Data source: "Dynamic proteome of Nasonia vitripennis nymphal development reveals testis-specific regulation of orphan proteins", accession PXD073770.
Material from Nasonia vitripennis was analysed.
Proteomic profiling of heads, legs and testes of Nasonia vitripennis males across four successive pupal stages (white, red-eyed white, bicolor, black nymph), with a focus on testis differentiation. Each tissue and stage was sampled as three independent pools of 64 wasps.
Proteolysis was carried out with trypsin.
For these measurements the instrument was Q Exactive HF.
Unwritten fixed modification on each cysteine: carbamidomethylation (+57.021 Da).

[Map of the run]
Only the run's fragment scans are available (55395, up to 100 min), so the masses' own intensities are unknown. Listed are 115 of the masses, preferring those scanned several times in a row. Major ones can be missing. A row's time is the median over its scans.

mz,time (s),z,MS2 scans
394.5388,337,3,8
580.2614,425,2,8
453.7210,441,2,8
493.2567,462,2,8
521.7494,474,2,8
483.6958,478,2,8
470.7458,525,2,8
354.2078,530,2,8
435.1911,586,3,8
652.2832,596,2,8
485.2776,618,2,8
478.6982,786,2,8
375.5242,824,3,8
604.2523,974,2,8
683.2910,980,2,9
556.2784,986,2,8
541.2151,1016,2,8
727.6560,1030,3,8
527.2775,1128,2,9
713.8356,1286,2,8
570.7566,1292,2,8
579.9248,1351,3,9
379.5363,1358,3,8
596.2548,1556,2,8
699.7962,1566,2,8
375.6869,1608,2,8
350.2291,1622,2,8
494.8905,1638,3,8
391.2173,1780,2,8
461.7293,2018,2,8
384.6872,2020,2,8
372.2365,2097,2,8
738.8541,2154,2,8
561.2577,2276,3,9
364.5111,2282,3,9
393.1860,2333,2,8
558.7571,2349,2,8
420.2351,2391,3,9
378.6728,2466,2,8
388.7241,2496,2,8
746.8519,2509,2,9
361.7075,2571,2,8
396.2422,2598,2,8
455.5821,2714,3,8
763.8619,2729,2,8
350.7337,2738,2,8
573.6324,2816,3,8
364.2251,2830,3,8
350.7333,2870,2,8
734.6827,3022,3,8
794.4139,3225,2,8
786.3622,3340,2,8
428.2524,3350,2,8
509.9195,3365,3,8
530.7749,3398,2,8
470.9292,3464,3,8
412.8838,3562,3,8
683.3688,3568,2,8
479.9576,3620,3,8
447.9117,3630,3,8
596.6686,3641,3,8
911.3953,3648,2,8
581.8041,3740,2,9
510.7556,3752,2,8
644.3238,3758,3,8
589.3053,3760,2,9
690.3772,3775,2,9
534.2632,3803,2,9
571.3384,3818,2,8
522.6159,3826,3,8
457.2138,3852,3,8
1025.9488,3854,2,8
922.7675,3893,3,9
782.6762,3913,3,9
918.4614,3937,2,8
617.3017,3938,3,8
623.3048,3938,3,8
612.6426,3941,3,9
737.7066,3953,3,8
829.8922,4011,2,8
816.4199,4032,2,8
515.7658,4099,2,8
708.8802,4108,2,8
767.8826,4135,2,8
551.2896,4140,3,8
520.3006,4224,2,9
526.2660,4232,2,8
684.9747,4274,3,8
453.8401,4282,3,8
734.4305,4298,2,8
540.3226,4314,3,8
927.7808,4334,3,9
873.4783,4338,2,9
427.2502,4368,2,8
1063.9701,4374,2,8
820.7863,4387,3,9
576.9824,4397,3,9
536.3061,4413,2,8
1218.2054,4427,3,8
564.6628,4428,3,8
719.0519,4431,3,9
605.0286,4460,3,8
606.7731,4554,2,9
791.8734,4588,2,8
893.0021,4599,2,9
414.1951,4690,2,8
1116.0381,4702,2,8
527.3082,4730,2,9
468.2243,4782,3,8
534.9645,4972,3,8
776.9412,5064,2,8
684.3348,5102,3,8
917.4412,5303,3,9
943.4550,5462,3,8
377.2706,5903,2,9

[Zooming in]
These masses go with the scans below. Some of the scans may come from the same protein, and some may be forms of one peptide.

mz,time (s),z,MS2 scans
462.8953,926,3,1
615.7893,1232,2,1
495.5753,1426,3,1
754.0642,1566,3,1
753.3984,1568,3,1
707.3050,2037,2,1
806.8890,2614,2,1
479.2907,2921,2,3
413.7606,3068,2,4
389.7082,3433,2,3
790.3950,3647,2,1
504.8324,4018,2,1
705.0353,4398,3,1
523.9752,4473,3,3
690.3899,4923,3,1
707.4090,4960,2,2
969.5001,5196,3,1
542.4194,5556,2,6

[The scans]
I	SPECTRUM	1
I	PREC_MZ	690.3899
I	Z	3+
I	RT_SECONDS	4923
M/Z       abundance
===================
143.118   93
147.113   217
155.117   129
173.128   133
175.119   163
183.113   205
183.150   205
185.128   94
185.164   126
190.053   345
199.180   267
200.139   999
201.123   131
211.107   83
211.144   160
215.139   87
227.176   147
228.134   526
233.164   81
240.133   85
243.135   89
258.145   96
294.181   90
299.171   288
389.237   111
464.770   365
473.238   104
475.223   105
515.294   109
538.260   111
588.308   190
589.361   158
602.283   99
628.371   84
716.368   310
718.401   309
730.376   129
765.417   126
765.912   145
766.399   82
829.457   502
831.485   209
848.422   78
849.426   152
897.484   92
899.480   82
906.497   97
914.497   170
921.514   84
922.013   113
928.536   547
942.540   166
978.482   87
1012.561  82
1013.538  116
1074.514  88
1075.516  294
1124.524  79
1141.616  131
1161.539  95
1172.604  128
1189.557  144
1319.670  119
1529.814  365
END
Top hit: NLAIKPLFDEPLETVLEK 99%
Protein: Dynein-1, subspecies f (A0A7M7QD48)
Explained peaks:
147.11 y1
173.13 internal TV-CO
183.11 internal TV-H2O
183.15 internal PL-CO
185.13 internal LA
200.14 a2
201.12 internal TV
211.11 b2-NH3
211.14 internal PL
215.14 internal LE-CO
228.13 b2
243.14 internal LE
258.15 y2-H2O
299.17 b3
389.24 y3
464.77 y8^2
473.24 internal PLFD
589.36 y5
602.28 internal PLFDE
718.40 y6
765.42 y13^2
765.91 y13^2+i
829.46 y14^2
831.49 y7
921.51 y16^2
922.01 y16^2+i
928.54 y8
1141.62 b10
1172.60 y10
1319.67 y11
1529.81 y13

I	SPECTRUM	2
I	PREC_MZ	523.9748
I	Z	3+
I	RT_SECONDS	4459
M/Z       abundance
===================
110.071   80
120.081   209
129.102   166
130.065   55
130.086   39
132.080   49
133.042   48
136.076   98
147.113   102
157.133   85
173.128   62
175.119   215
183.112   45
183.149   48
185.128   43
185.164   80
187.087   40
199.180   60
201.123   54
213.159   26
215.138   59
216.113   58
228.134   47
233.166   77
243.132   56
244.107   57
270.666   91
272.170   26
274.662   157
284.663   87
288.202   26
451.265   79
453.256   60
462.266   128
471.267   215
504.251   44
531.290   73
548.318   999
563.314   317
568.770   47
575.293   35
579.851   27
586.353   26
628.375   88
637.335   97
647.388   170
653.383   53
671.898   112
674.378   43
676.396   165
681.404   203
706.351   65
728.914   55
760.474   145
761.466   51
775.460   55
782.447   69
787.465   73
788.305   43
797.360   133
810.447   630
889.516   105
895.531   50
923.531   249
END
Top hit: RLNSPLEIVPYLR 99%
Protein: Uncharacterized protein (A0A7M7GCM7)
Explained peaks:
136.08 Y immonium
175.12 y1
185.16 internal IV-CO
213.16 internal IV
215.14 internal LE-CO
228.13 internal LN
243.13 internal LE
274.66 y4^2
284.66 b5^2
288.20 y2
451.27 y3
453.26 b4-H2O
462.27 b8^2
471.27 b4
531.29 y4-NH3
548.32 y4
647.39 y5
681.40 b6
760.47 y6
782.45 a7
810.45 b7
889.52 y7
895.53 a8
923.53 b8

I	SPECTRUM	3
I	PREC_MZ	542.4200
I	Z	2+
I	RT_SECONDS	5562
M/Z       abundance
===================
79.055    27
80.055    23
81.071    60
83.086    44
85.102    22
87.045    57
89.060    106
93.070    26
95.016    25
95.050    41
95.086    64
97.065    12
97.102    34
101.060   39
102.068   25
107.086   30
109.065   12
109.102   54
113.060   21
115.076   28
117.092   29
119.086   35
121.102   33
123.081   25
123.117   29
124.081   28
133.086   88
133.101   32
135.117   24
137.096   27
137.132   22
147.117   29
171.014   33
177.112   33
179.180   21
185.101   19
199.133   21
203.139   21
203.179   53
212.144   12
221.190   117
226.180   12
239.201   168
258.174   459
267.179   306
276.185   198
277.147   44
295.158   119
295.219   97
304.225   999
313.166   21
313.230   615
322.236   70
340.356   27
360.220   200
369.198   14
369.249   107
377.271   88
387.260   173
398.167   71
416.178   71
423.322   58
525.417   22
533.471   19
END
Top hit: no confident match

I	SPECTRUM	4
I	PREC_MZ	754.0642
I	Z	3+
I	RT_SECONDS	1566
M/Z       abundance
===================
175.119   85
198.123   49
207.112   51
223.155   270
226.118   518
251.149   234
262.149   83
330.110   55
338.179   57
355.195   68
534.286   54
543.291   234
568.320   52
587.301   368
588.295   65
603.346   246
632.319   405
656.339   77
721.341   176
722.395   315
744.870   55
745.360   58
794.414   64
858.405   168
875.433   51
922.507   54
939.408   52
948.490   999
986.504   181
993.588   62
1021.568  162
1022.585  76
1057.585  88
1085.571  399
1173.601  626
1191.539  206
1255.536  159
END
Top hit: RQM(+15.99)TVPEKVPQPEPQPQPR at M+2 90%
Protein: Uncharacterized protein (A0A7M7GCM7)
Explained peaks:
175.12 y1
198.12 internal PQ-CO
226.12 internal PQ
355.20 internal PEK
534.29 b9-H2O^2
543.29 b9^2
568.32 b5-CH4SO
587.30 y10^2
632.32 b5
722.40 y6
794.41 b7-CH4SO
858.41 b7
922.51 b8-CH4SO
948.49 y8
986.50 b8
1057.59 a9
1085.57 b9
1173.60 y10

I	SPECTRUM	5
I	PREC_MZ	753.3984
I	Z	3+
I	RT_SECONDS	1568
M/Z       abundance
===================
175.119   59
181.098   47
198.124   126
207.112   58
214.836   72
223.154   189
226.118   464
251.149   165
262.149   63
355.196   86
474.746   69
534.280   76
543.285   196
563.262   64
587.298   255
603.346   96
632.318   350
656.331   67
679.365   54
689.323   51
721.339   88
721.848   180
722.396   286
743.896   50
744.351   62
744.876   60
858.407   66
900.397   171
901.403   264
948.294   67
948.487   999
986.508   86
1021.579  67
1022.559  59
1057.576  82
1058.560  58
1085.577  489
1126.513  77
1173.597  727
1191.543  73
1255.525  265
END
Top hit: RQM(+15.99)TVPEKVPQPEPQPQPR 90%
Protein: Uncharacterized protein (A0A7M7GCM7)
Explained peaks:
175.12 y1
198.12 internal PQ-CO
226.12 internal PQ
355.20 internal PEK
474.75 y8^2
534.28 b9-H2O^2
543.29 b9^2
587.30 y10^2
632.32 b5
722.40 y6
858.41 b7
948.49 y8
986.51 b8
1021.58 b9-CH4SO
1057.58 a9
1085.58 b9
1173.60 y10

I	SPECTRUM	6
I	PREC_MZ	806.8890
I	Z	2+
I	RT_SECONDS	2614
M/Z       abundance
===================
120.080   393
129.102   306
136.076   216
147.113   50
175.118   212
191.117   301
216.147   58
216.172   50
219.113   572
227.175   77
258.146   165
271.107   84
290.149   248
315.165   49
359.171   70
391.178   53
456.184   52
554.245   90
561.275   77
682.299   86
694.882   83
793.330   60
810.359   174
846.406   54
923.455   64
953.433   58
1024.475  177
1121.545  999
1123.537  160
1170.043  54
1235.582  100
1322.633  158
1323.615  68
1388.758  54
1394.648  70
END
Top hit: FAASNPTLQQYDEK at M+1 99%
Protein: Dynein-1, subspecies f (A0A7M7QD48)
Explained peaks:
120.08 F immonium
129.10 y1-H2O
136.08 Y immonium
147.11 y1
191.12 a2
219.11 b2
258.15 y2-H2O
290.15 b3
359.17 b4-H2O
391.18 y3
554.25 y4
561.28 y9^2
682.30 y5
793.33 y6-NH3
810.36 y6
923.46 y7
1024.48 y8
1121.55 y9
1235.58 y10
1322.63 y11

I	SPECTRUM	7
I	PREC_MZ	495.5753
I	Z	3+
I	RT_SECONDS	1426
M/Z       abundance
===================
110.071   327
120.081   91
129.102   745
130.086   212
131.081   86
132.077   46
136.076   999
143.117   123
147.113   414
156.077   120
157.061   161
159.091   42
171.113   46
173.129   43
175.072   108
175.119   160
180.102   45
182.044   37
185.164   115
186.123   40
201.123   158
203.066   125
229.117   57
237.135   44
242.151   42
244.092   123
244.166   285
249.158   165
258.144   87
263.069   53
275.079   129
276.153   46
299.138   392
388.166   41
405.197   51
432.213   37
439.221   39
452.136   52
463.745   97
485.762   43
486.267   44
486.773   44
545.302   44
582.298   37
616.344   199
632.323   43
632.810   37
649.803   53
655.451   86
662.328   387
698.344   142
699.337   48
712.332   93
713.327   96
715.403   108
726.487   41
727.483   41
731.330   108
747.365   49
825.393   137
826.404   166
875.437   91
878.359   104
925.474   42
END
Top hit: SDQDIVQGHVEEK at M+1 99%
Protein: Dynein-1, subspecies f (A0A7M7QD48)
Explained peaks:
110.07 H immonium
129.10 y1-H2O
130.09 y1-NH3
147.11 y1
175.07 a2
203.07 b2
258.14 y2-H2O
276.15 y2
388.17 y3-NH3
405.20 y3
632.32 y11-H2O^2
632.81 y11-NH3^2
698.34 y6
826.40 y7
925.47 y8

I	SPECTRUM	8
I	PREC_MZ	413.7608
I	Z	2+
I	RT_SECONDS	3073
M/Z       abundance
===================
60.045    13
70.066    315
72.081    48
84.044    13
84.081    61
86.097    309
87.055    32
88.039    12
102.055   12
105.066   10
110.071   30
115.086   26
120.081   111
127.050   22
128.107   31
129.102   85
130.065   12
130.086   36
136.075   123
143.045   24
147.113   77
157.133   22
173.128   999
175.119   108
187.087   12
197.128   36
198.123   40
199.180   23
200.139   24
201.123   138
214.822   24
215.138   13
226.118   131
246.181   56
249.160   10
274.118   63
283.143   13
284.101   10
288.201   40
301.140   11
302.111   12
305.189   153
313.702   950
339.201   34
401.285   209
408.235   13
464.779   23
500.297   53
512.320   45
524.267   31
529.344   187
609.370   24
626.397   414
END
Top hit: SIPQLLR 99%
Protein: Uncharacterized protein (A0A7M7GCM7)
Explained peaks:
60.05 a1
70.07 P immonium
84.04 Q-NH3 immonium
86.10 L/I immonium
173.13 a2
175.12 y1
198.12 internal PQ-CO
201.12 b2
226.12 internal PQ
288.20 y2
305.19 y5-NH3^2
313.70 y5^2
339.20 internal IPQ
401.29 y3
512.32 y4-NH3
529.34 y4
609.37 y5-NH3
626.40 y5

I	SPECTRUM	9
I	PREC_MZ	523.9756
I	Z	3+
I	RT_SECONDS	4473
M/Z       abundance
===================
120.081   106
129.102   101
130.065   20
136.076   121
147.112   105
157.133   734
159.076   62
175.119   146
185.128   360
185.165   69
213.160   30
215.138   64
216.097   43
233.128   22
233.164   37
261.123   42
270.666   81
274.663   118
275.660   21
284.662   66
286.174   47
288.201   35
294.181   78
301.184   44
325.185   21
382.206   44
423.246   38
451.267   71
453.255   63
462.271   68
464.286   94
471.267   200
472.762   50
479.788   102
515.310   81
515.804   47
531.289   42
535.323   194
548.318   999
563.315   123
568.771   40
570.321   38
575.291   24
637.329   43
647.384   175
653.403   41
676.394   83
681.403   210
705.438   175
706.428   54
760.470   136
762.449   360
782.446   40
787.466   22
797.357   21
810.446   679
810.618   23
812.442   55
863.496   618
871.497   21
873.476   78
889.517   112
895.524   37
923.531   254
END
Same precursor as scan 2 and at about the same time. Shared peaks include that scan's y1, y2, y3, y4, y4^2, y5, y6 and y7.
Top hit: RLNSPLEIVPYLR 99%
Protein: Uncharacterized protein (A0A7M7GCM7)
Explained peaks:
136.08 Y immonium
175.12 y1
185.17 internal IV-CO
213.16 internal IV
233.13 internal PY-CO
261.12 internal PY
274.66 y4^2
275.66 b5-H2O^2
284.66 b5^2
288.20 y2
451.27 y3
453.26 b4-H2O
462.27 b8^2
471.27 b4
531.29 y4-NH3
548.32 y4
647.38 y5
653.40 a6
681.40 b6
760.47 y6
782.45 a7
810.45 b7
871.50 y7-H2O
889.52 y7
923.53 b8
Likely also present: SLHDALCVLTSTVR, 3+, precursor 524.61. Ions: y5 563.32, b6 637.33, y6 676.39, b7 797.36

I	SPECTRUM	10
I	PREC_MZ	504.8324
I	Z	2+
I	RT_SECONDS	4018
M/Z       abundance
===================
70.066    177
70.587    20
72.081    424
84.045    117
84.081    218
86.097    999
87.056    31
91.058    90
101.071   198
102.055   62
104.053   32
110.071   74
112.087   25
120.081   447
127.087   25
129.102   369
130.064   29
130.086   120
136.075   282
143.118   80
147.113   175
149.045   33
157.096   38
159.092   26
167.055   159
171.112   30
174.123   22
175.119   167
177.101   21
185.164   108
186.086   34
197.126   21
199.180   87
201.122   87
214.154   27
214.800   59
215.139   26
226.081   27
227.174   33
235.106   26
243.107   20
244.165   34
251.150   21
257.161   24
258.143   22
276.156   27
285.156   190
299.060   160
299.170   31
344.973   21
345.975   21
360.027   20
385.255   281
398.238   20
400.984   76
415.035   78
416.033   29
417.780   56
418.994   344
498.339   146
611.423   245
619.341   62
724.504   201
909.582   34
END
Top hit: VGQLLIPIR 99%
Protein: Dynein-1, subspecies f (A0A7M7QD48)
Explained peaks:
70.07 P immonium
72.08 V immonium
84.05 Q-NH3 immonium
86.10 L/I immonium
101.07 Q immonium
112.09 R-NH3 immonium
129.10 a2
157.10 b2
175.12 y1
186.09 internal GQ
199.18 internal LL-CO
227.17 internal LL
257.16 a3
285.16 b3
299.17 internal GQL
385.26 y3
398.24 b4
498.34 y4
611.42 y5
724.50 y6
909.58 y8

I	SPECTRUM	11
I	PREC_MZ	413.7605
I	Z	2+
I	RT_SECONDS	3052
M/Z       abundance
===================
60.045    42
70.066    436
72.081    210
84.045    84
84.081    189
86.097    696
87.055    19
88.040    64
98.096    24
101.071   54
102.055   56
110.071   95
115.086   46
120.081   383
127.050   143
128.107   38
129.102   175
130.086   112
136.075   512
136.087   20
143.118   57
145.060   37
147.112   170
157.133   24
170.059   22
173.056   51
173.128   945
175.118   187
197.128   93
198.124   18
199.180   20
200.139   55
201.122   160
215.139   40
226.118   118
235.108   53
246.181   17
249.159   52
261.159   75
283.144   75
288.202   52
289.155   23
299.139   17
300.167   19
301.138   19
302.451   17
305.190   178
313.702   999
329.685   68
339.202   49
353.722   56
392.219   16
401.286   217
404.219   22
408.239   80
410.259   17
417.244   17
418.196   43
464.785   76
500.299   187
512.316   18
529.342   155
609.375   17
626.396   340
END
The same precursor as scan 8 and at about the same time. Recurring here: scan 8's b2, y1, y2, y3, y4, y5 and y5^2.
Top hit: SIPQLLR 99%
Protein: Uncharacterized protein (A0A7M7GCM7)
Explained peaks:
60.05 a1
70.07 P immonium
84.05 Q-NH3 immonium
86.10 L/I immonium
101.07 Q immonium
173.13 a2
175.12 y1
198.12 internal PQ-CO
201.12 b2
226.12 internal PQ
288.20 y2
305.19 y5-NH3^2
313.70 y5^2
339.20 internal IPQ
401.29 y3
512.32 y4-NH3
529.34 y4
609.38 y5-NH3
626.40 y5

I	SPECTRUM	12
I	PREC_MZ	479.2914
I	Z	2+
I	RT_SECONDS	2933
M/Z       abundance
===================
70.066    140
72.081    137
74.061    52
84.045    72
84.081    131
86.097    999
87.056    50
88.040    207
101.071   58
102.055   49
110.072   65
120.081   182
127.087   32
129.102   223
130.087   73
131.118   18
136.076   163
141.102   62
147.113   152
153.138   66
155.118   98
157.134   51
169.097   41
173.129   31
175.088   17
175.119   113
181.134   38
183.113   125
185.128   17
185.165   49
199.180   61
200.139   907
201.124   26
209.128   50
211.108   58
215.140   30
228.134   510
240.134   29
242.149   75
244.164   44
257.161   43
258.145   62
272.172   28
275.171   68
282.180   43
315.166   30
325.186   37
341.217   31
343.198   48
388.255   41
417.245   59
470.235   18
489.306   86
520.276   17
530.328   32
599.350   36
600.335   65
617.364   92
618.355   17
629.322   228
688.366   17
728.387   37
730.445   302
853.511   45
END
Top hit: NILQTLQK 99%
Protein: Uncharacterized protein (A0A7M7GCM7)
Explained peaks:
74.06 T immonium
84.05 Q-NH3 immonium
84.08 K-NH3 immonium
86.10 L/I immonium
87.06 a1
101.07 Q immonium
129.10 y1-H2O
130.09 y1-NH3
147.11 y1
200.14 a2
211.11 b2-NH3
215.14 internal TL
228.13 b2
242.15 internal LQ
257.16 y2-H2O
258.15 y2-NH3
275.17 y2
325.19 internal LQT-H2O
341.22 b3
343.20 internal LQT
388.26 y3
489.31 y4
599.35 y5-H2O
600.34 y5-NH3
617.36 y5
730.45 y6

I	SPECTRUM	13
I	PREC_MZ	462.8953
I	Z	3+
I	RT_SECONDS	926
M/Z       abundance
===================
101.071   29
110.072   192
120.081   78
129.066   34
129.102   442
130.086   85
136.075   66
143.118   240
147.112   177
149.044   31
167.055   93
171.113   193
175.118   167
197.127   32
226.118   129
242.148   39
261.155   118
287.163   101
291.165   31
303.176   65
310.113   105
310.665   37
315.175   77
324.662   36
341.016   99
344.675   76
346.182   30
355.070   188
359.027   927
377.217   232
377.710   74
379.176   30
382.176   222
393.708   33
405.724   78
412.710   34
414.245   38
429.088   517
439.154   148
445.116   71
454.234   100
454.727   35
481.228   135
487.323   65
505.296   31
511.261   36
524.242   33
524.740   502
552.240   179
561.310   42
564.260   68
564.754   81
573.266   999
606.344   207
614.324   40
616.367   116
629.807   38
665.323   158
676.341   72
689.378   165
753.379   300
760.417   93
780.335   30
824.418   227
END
Top hit: GALPSASDDNQRR 99%
Protein: Uncharacterized protein (A0A7M7GCM7)
Explained peaks:
101.07 a2
129.07 b2
175.12 y1
242.15 b3
287.16 y4^2
344.68 y5^2
481.23 y8^2
524.74 y9^2
564.26 y10-H2O^2
564.75 y10-NH3^2
573.27 y10^2
629.81 y11^2
665.32 y12^2
Likely also present: VAM(+15.99)TTLGSK, 2+, precursor 462.25. Ions: y1 147.11, b2 171.11, y3 291.17, y5 505.30, y6 606.34, y7 753.38, y8 824.42

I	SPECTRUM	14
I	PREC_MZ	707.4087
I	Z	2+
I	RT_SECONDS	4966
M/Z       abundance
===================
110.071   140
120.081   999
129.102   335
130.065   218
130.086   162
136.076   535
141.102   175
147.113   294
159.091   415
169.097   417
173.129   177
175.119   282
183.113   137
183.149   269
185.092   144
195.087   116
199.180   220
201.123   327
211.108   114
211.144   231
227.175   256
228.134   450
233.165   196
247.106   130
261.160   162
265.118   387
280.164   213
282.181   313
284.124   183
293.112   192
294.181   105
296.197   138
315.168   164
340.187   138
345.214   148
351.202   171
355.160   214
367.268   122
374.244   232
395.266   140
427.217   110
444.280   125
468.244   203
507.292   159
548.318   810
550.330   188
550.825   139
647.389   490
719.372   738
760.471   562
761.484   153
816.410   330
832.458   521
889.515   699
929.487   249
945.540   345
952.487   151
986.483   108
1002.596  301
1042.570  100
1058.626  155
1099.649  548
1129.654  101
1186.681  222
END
Against scan 2, this peptide measures about 156.10 Da lighter. Recurring here: scan 2's y1, y4, y5, y6 and y7. Shifted by that mass: that scan's b4 to 315.17 (b3 here).
Top hit: LNSPLEIVPYLR 99%
Protein: Uncharacterized protein (A0A7M7GCM7)
Explained peaks:
136.08 Y immonium
175.12 y1
211.11 b2-NH3
228.13 b2
315.17 b3
340.19 internal PLE
427.22 internal SPLE
507.29 b5-H2O
548.32 y4
550.33 y9^2
647.39 y5
760.47 y6
889.52 y7
945.54 b9-H2O
1002.60 y8
1099.65 y9
1186.68 y10

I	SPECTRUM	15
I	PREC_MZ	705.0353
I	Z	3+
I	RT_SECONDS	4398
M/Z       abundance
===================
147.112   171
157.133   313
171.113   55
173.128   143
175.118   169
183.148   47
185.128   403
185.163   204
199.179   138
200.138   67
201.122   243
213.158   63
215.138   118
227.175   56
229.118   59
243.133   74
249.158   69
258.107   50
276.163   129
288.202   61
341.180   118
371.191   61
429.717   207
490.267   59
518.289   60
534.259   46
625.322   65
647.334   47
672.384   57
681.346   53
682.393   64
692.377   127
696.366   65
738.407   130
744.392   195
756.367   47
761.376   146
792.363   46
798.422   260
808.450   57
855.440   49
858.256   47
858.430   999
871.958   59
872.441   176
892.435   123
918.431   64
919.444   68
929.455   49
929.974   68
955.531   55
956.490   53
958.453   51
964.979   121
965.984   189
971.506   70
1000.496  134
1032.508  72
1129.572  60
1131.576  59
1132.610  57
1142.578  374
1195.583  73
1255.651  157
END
Top hit: LAADFPDKLGNLPNELETR 99%
Protein: Dynein-1, subspecies f (A0A7M7QD48)
Explained peaks:
157.13 a2
171.11 internal LG
175.12 y1
185.13 b2
215.14 internal EL-CO
243.13 internal EL
258.11 internal AAD
276.16 y2
341.18 internal PDK
371.19 b4
429.72 b8^2
518.29 y4
625.32 internal PDKLGN
647.33 y5
692.38 y12^2
761.38 y6
798.42 y14^2
858.43 b8
871.96 y15^2
929.46 y16^2
956.49 y17-NH3^2
964.98 y17^2
971.51 b9
1000.50 y18^2
1142.58 b11
1255.65 b12

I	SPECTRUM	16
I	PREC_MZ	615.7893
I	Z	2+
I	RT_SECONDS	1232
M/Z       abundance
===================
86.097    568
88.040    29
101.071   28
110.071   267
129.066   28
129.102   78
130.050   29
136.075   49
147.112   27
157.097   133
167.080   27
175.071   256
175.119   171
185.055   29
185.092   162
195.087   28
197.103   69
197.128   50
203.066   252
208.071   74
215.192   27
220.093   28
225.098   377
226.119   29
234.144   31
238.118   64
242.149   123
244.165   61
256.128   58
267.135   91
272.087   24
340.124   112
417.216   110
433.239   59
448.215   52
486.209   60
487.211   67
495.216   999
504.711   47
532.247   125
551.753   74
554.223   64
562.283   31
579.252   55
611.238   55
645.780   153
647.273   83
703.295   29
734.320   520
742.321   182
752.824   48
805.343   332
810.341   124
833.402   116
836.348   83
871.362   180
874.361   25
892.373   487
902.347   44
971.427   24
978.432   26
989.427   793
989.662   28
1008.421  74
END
Relative to scan 13, the neutral mass is about 156.10 Da lighter. Shared peaks include that scan's b2, b3 and y1. Shifted by that mass, divided by the ion's charge: scan 13's y10^2 to 495.22 (y9^2 here), y11^2 to 551.75 (y10^2 here).
Top hit: GALPSASDDNQR 99%
Protein: Uncharacterized protein (A0A7M7GCM7)
Explained peaks:
86.10 L/I immonium
88.04 D immonium
101.07 a2
129.07 b2
157.10 internal PS-CO
167.08 internal PS-H2O
175.07 internal SD-CO
175.12 y1
185.06 internal SD-H2O
185.09 internal PS
203.07 internal SD
238.12 internal PSA-H2O
242.15 b3
256.13 internal PSA
417.22 y3
486.21 y9-H2O^2
495.22 y9^2
532.25 y4
551.75 y10^2
647.27 y5
805.34 y7
874.36 y8-H2O
892.37 y8
989.43 y9
Likely also present: SHDVDGPQHEYMTGDR, 3+, precursor 615.26. Ions: b2 225.10, b3 340.12, y4 448.22, b5 554.22, y5 579.25, b6 611.24, y6 742.32, b8 836.35, y7 871.36, y8 1008.42

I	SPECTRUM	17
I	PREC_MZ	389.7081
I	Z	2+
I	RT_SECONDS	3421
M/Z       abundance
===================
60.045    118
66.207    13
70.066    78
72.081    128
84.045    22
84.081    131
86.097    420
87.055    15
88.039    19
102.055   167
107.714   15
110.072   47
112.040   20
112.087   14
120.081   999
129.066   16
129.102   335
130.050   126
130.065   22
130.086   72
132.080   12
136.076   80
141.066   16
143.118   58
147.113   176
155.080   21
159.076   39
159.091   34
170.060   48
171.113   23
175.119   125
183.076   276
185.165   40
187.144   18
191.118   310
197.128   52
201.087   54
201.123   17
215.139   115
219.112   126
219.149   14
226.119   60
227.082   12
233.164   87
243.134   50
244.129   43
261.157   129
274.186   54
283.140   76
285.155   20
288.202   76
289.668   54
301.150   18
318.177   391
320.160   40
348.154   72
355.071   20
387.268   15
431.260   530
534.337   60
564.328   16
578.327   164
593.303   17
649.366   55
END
Top hit: (+42.01)-SAFLGNK 99%
Protein: Fatty acid-binding protein, muscle (100120312, A0A7M7G8Q8)
Explained peaks:
60.05 S immonium
84.08 K-NH3 immonium
86.10 L/I immonium
87.06 N immonium
102.06 a1
120.08 F immonium
129.10 y1-H2O
130.05 b1
130.09 y1-NH3
143.12 internal LG-CO
147.11 y1
171.11 internal LG
183.08 b2-H2O
191.12 internal AF-CO
201.09 b2
219.11 internal AF
244.13 y2-NH3
261.16 y2
285.16 internal LGN
289.67 y5^2
301.15 y3-NH3
318.18 y3
320.16 a3
348.15 b3
431.26 y4
578.33 y5
649.37 y6

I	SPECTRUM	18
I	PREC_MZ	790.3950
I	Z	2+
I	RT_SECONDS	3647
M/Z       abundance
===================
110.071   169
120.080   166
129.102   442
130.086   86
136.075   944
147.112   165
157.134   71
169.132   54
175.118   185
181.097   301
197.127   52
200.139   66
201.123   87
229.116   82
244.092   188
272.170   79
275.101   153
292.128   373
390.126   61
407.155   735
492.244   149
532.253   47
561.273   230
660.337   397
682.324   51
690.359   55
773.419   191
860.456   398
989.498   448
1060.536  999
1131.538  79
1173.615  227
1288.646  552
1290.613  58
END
Top hit: YQDIAESIVNNASR 90%
Protein: Dynein-1, subspecies f (A0A7M7QD48)
Explained peaks:
136.08 Y immonium
175.12 y1
201.12 internal SI
229.12 internal DI
244.09 internal QD
275.10 b2-NH3
292.13 b2
390.13 b3-NH3
407.16 b3
561.27 y5
660.34 y6
773.42 y7
860.46 y8
989.50 y9
1060.54 y10
1173.62 y11
1288.65 y12

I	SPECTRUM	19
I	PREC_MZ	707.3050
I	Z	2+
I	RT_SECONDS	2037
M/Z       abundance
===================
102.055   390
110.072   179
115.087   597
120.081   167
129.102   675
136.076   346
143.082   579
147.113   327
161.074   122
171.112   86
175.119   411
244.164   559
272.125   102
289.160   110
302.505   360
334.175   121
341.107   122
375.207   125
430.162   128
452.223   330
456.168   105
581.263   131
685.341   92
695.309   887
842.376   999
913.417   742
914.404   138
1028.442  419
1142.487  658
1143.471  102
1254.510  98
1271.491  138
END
Top hit: AAENDAFNEYNR 99%
Protein: Dynein-1, subspecies f (A0A7M7QD48)
Explained peaks:
102.06 E immonium
115.09 a2
120.08 F immonium
136.08 Y immonium
143.08 b2
175.12 y1
272.13 b3
289.16 y2
452.22 y3
581.26 y4
695.31 y5
842.38 y6
913.42 y7
1028.44 y8
1142.49 y9
1254.51 y10-NH3

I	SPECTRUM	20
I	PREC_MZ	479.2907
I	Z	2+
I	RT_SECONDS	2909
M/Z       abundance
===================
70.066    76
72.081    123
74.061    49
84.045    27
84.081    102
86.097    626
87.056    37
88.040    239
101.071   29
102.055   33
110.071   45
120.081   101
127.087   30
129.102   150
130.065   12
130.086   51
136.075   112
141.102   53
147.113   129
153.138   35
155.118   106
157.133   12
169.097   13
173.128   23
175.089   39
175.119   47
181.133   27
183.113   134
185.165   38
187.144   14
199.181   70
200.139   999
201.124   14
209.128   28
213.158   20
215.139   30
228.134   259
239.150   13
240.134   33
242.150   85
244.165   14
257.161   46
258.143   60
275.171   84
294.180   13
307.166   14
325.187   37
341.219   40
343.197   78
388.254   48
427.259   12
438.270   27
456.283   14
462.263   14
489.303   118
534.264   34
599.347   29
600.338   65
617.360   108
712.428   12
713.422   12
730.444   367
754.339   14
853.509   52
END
Same precursor as scan 12 and at about the same time. Shared peaks include scan 12's b2, b3, y1, y2, y3, y4, y5 and y6.
Top hit: NILQTLQK 99%
Protein: Uncharacterized protein (A0A7M7GCM7)
Explained peaks:
74.06 T immonium
84.05 Q-NH3 immonium
84.08 K-NH3 immonium
86.10 L/I immonium
87.06 a1
101.07 Q immonium
129.10 y1-H2O
130.09 y1-NH3
147.11 y1
187.14 internal TL-CO
200.14 a2
215.14 internal TL
228.13 b2
242.15 internal LQ
257.16 y2-H2O
258.14 y2-NH3
275.17 y2
325.19 internal LQT-H2O
341.22 b3
343.20 internal LQT
388.25 y3
456.28 internal ILQT
489.30 y4
599.35 y5-H2O
600.34 y5-NH3
617.36 y5
712.43 y6-H2O
713.42 y6-NH3
730.44 y6

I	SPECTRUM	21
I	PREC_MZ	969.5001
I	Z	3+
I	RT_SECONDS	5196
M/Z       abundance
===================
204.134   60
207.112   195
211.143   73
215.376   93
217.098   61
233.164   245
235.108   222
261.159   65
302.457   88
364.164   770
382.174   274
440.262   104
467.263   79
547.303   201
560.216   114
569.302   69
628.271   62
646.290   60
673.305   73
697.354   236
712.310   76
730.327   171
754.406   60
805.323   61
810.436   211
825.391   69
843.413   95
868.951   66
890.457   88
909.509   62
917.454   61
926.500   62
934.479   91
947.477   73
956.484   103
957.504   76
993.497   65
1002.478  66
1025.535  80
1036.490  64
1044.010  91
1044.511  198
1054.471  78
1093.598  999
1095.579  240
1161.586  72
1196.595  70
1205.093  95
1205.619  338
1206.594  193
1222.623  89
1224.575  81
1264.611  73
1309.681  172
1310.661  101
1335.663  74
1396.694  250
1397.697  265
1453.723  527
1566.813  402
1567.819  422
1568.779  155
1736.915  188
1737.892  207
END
Top hit: FSFISDDELLGILGSSEPSVIQEHVGK at M+3 99%
Protein: Dynein-1, subspecies f (A0A7M7QD48)
Explained peaks:
204.13 y2
207.11 a2
217.10 b2-H2O
233.16 internal FI-CO
235.11 b2
261.16 internal FI
364.16 b3-H2O
382.17 b3
440.26 y4
547.30 y10^2
569.30 y5
697.35 y6
810.44 y7
868.95 y17^2
890.46 y25^3
909.51 y8
1054.47 b9
1093.60 y10
1095.58 y21-NH3^2
1161.59 y22^2
1196.60 y23-NH3^2
1205.09 y23^2
1205.62 y11-NH3
1222.62 y11
1224.58 b11
1309.68 y12
1396.69 y13
1397.70 y13+i
1453.72 y14
1566.81 y15
1567.82 y15+i
1736.92 y17

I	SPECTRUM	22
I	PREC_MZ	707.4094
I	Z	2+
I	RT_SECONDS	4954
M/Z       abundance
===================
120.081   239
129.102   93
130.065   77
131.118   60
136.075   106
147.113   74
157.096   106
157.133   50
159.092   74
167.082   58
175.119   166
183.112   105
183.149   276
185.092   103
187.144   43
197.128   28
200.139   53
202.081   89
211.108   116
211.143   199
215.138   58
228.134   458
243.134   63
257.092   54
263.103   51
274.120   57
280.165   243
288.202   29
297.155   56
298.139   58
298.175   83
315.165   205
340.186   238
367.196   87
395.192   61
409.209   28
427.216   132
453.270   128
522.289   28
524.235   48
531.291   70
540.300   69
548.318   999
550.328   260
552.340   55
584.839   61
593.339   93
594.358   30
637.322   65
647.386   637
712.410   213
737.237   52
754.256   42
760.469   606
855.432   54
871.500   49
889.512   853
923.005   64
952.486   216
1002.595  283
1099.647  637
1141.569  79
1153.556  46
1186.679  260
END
The same precursor as scan 14 and at about the same time. Shared peaks include scan 14's y4, y5, y6, y7, y8, y9, y9^2 and y10.
Top hit: LNSPLEIVPYLR 99%
Protein: Uncharacterized protein (A0A7M7GCM7)
Explained peaks:
136.08 Y immonium
157.10 internal SP-CO
167.08 internal SP-H2O
175.12 y1
183.15 internal PL-CO
185.09 internal SP
197.13 internal VP
200.14 a2
202.08 internal NS
211.11 b2-NH3
211.14 internal PL
215.14 internal LE-CO
228.13 b2
243.13 internal LE
280.17 internal SPL-H2O
288.20 y2
297.16 b3-H2O
298.14 b3-NH3
298.18 internal SPL
315.17 b3
340.19 internal PLE
395.19 b4-NH3
427.22 internal SPLE
453.27 internal PLEI
531.29 y4-NH3
548.32 y4
550.33 y9^2
552.34 internal PLEIV
584.84 y10-H2O^2
637.32 b6-NH3
647.39 y5
760.47 y6
871.50 y7-H2O
889.51 y7
1002.60 y8
1099.65 y9
1186.68 y10
Likely also present: FDNSPFDGLFTR, 2+, precursor 708.33. Ions: b2 263.10, y5 593.34, y7 855.43, y8 952.49, y10 1153.56

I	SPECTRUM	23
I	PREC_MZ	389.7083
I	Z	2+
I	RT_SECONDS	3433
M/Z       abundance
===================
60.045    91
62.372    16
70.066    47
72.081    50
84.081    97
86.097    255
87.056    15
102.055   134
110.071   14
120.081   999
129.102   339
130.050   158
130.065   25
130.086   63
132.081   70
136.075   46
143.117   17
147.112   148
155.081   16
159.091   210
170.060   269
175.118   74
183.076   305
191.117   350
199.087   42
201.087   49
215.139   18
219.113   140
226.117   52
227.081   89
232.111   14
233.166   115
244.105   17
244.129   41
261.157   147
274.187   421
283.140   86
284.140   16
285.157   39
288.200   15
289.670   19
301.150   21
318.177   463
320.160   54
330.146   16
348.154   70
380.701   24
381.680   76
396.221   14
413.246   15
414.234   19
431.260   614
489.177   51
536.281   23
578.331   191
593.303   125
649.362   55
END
The same precursor as scan 17 and at about the same time. Recurring here: scan 17's b3, y1, y2, y3, y4, y5, y5^2 and y6.
Top hit: (+42.01)-SAFLGNK 99%
Protein: Fatty acid-binding protein, muscle (100120312, A0A7M7G8Q8)
Explained peaks:
60.05 S immonium
84.08 K-NH3 immonium
86.10 L/I immonium
87.06 N immonium
102.06 a1
120.08 F immonium
129.10 y1-H2O
130.05 b1
130.09 y1-NH3
147.11 y1
183.08 b2-H2O
191.12 internal AF-CO
201.09 b2
219.11 internal AF
244.13 y2-NH3
261.16 y2
285.16 internal LGN
289.67 y5^2
301.15 y3-NH3
318.18 y3
320.16 a3
330.15 b3-H2O
348.15 b3
380.70 precursor-H2O^2
414.23 y4-NH3
431.26 y4
578.33 y5
649.36 y6

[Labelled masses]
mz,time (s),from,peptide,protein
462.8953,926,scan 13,GALPSASDDNQRR,Uncharacterized protein (A0A7M7GCM7)
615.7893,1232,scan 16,GALPSASDDNQR,Uncharacterized protein (A0A7M7GCM7)
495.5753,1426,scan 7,SDQDIVQGHVEEK at M+1,"Dynein-1, subspecies f (A0A7M7QD48)"
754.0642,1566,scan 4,RQM(+15.99)TVPEKVPQPEPQPQPR at M+2,Uncharacterized protein (A0A7M7GCM7)
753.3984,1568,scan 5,RQM(+15.99)TVPEKVPQPEPQPQPR,Uncharacterized protein (A0A7M7GCM7)
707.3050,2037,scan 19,AAENDAFNEYNR,"Dynein-1, subspecies f (A0A7M7QD48)"
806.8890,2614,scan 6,FAASNPTLQQYDEK at M+1,"Dynein-1, subspecies f (A0A7M7QD48)"
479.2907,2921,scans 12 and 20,NILQTLQK,Uncharacterized protein (A0A7M7GCM7)
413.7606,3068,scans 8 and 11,SIPQLLR,Uncharacterized protein (A0A7M7GCM7)
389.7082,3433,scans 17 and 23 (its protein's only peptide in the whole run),(+42.01)-SAFLGNK,"Fatty acid-binding protein, muscle (A0A7M7G8Q8) (rests on one peptide)"
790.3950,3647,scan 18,YQDIAESIVNNASR,"Dynein-1, subspecies f (A0A7M7QD48)"
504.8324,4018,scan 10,VGQLLIPIR,"Dynein-1, subspecies f (A0A7M7QD48)"
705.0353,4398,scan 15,LAADFPDKLGNLPNELETR,"Dynein-1, subspecies f (A0A7M7QD48)"
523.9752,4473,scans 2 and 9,RLNSPLEIVPYLR,Uncharacterized protein (A0A7M7GCM7)
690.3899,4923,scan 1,NLAIKPLFDEPLETVLEK,"Dynein-1, subspecies f (A0A7M7QD48)"
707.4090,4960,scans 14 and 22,LNSPLEIVPYLR,Uncharacterized protein (A0A7M7GCM7)
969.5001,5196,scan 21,FSFISDDELLGILGSSEPSVIQEHVGK at M+3,"Dynein-1, subspecies f (A0A7M7QD48)"
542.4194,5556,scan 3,unlabelled,-

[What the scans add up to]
- Scans 1, 6, 7, 10, 15, 18, 19 and 21: 8 peptides of Dynein-1, subspecies f (A0A7M7QD48). These scans cover residues 628-645, 732-752, 1408-1421, 1776-1789, 1966-1992, 3127-3139 and 4209-4227 of its 4906 residues.
- Scans 2, 4, 5, 8, 9, 11, 12, 13, 14, 16, 20 and 22: 7 peptides of Uncharacterized protein (A0A7M7GCM7). These scans cover residues 48-62 and 66-109 of its 245 residues.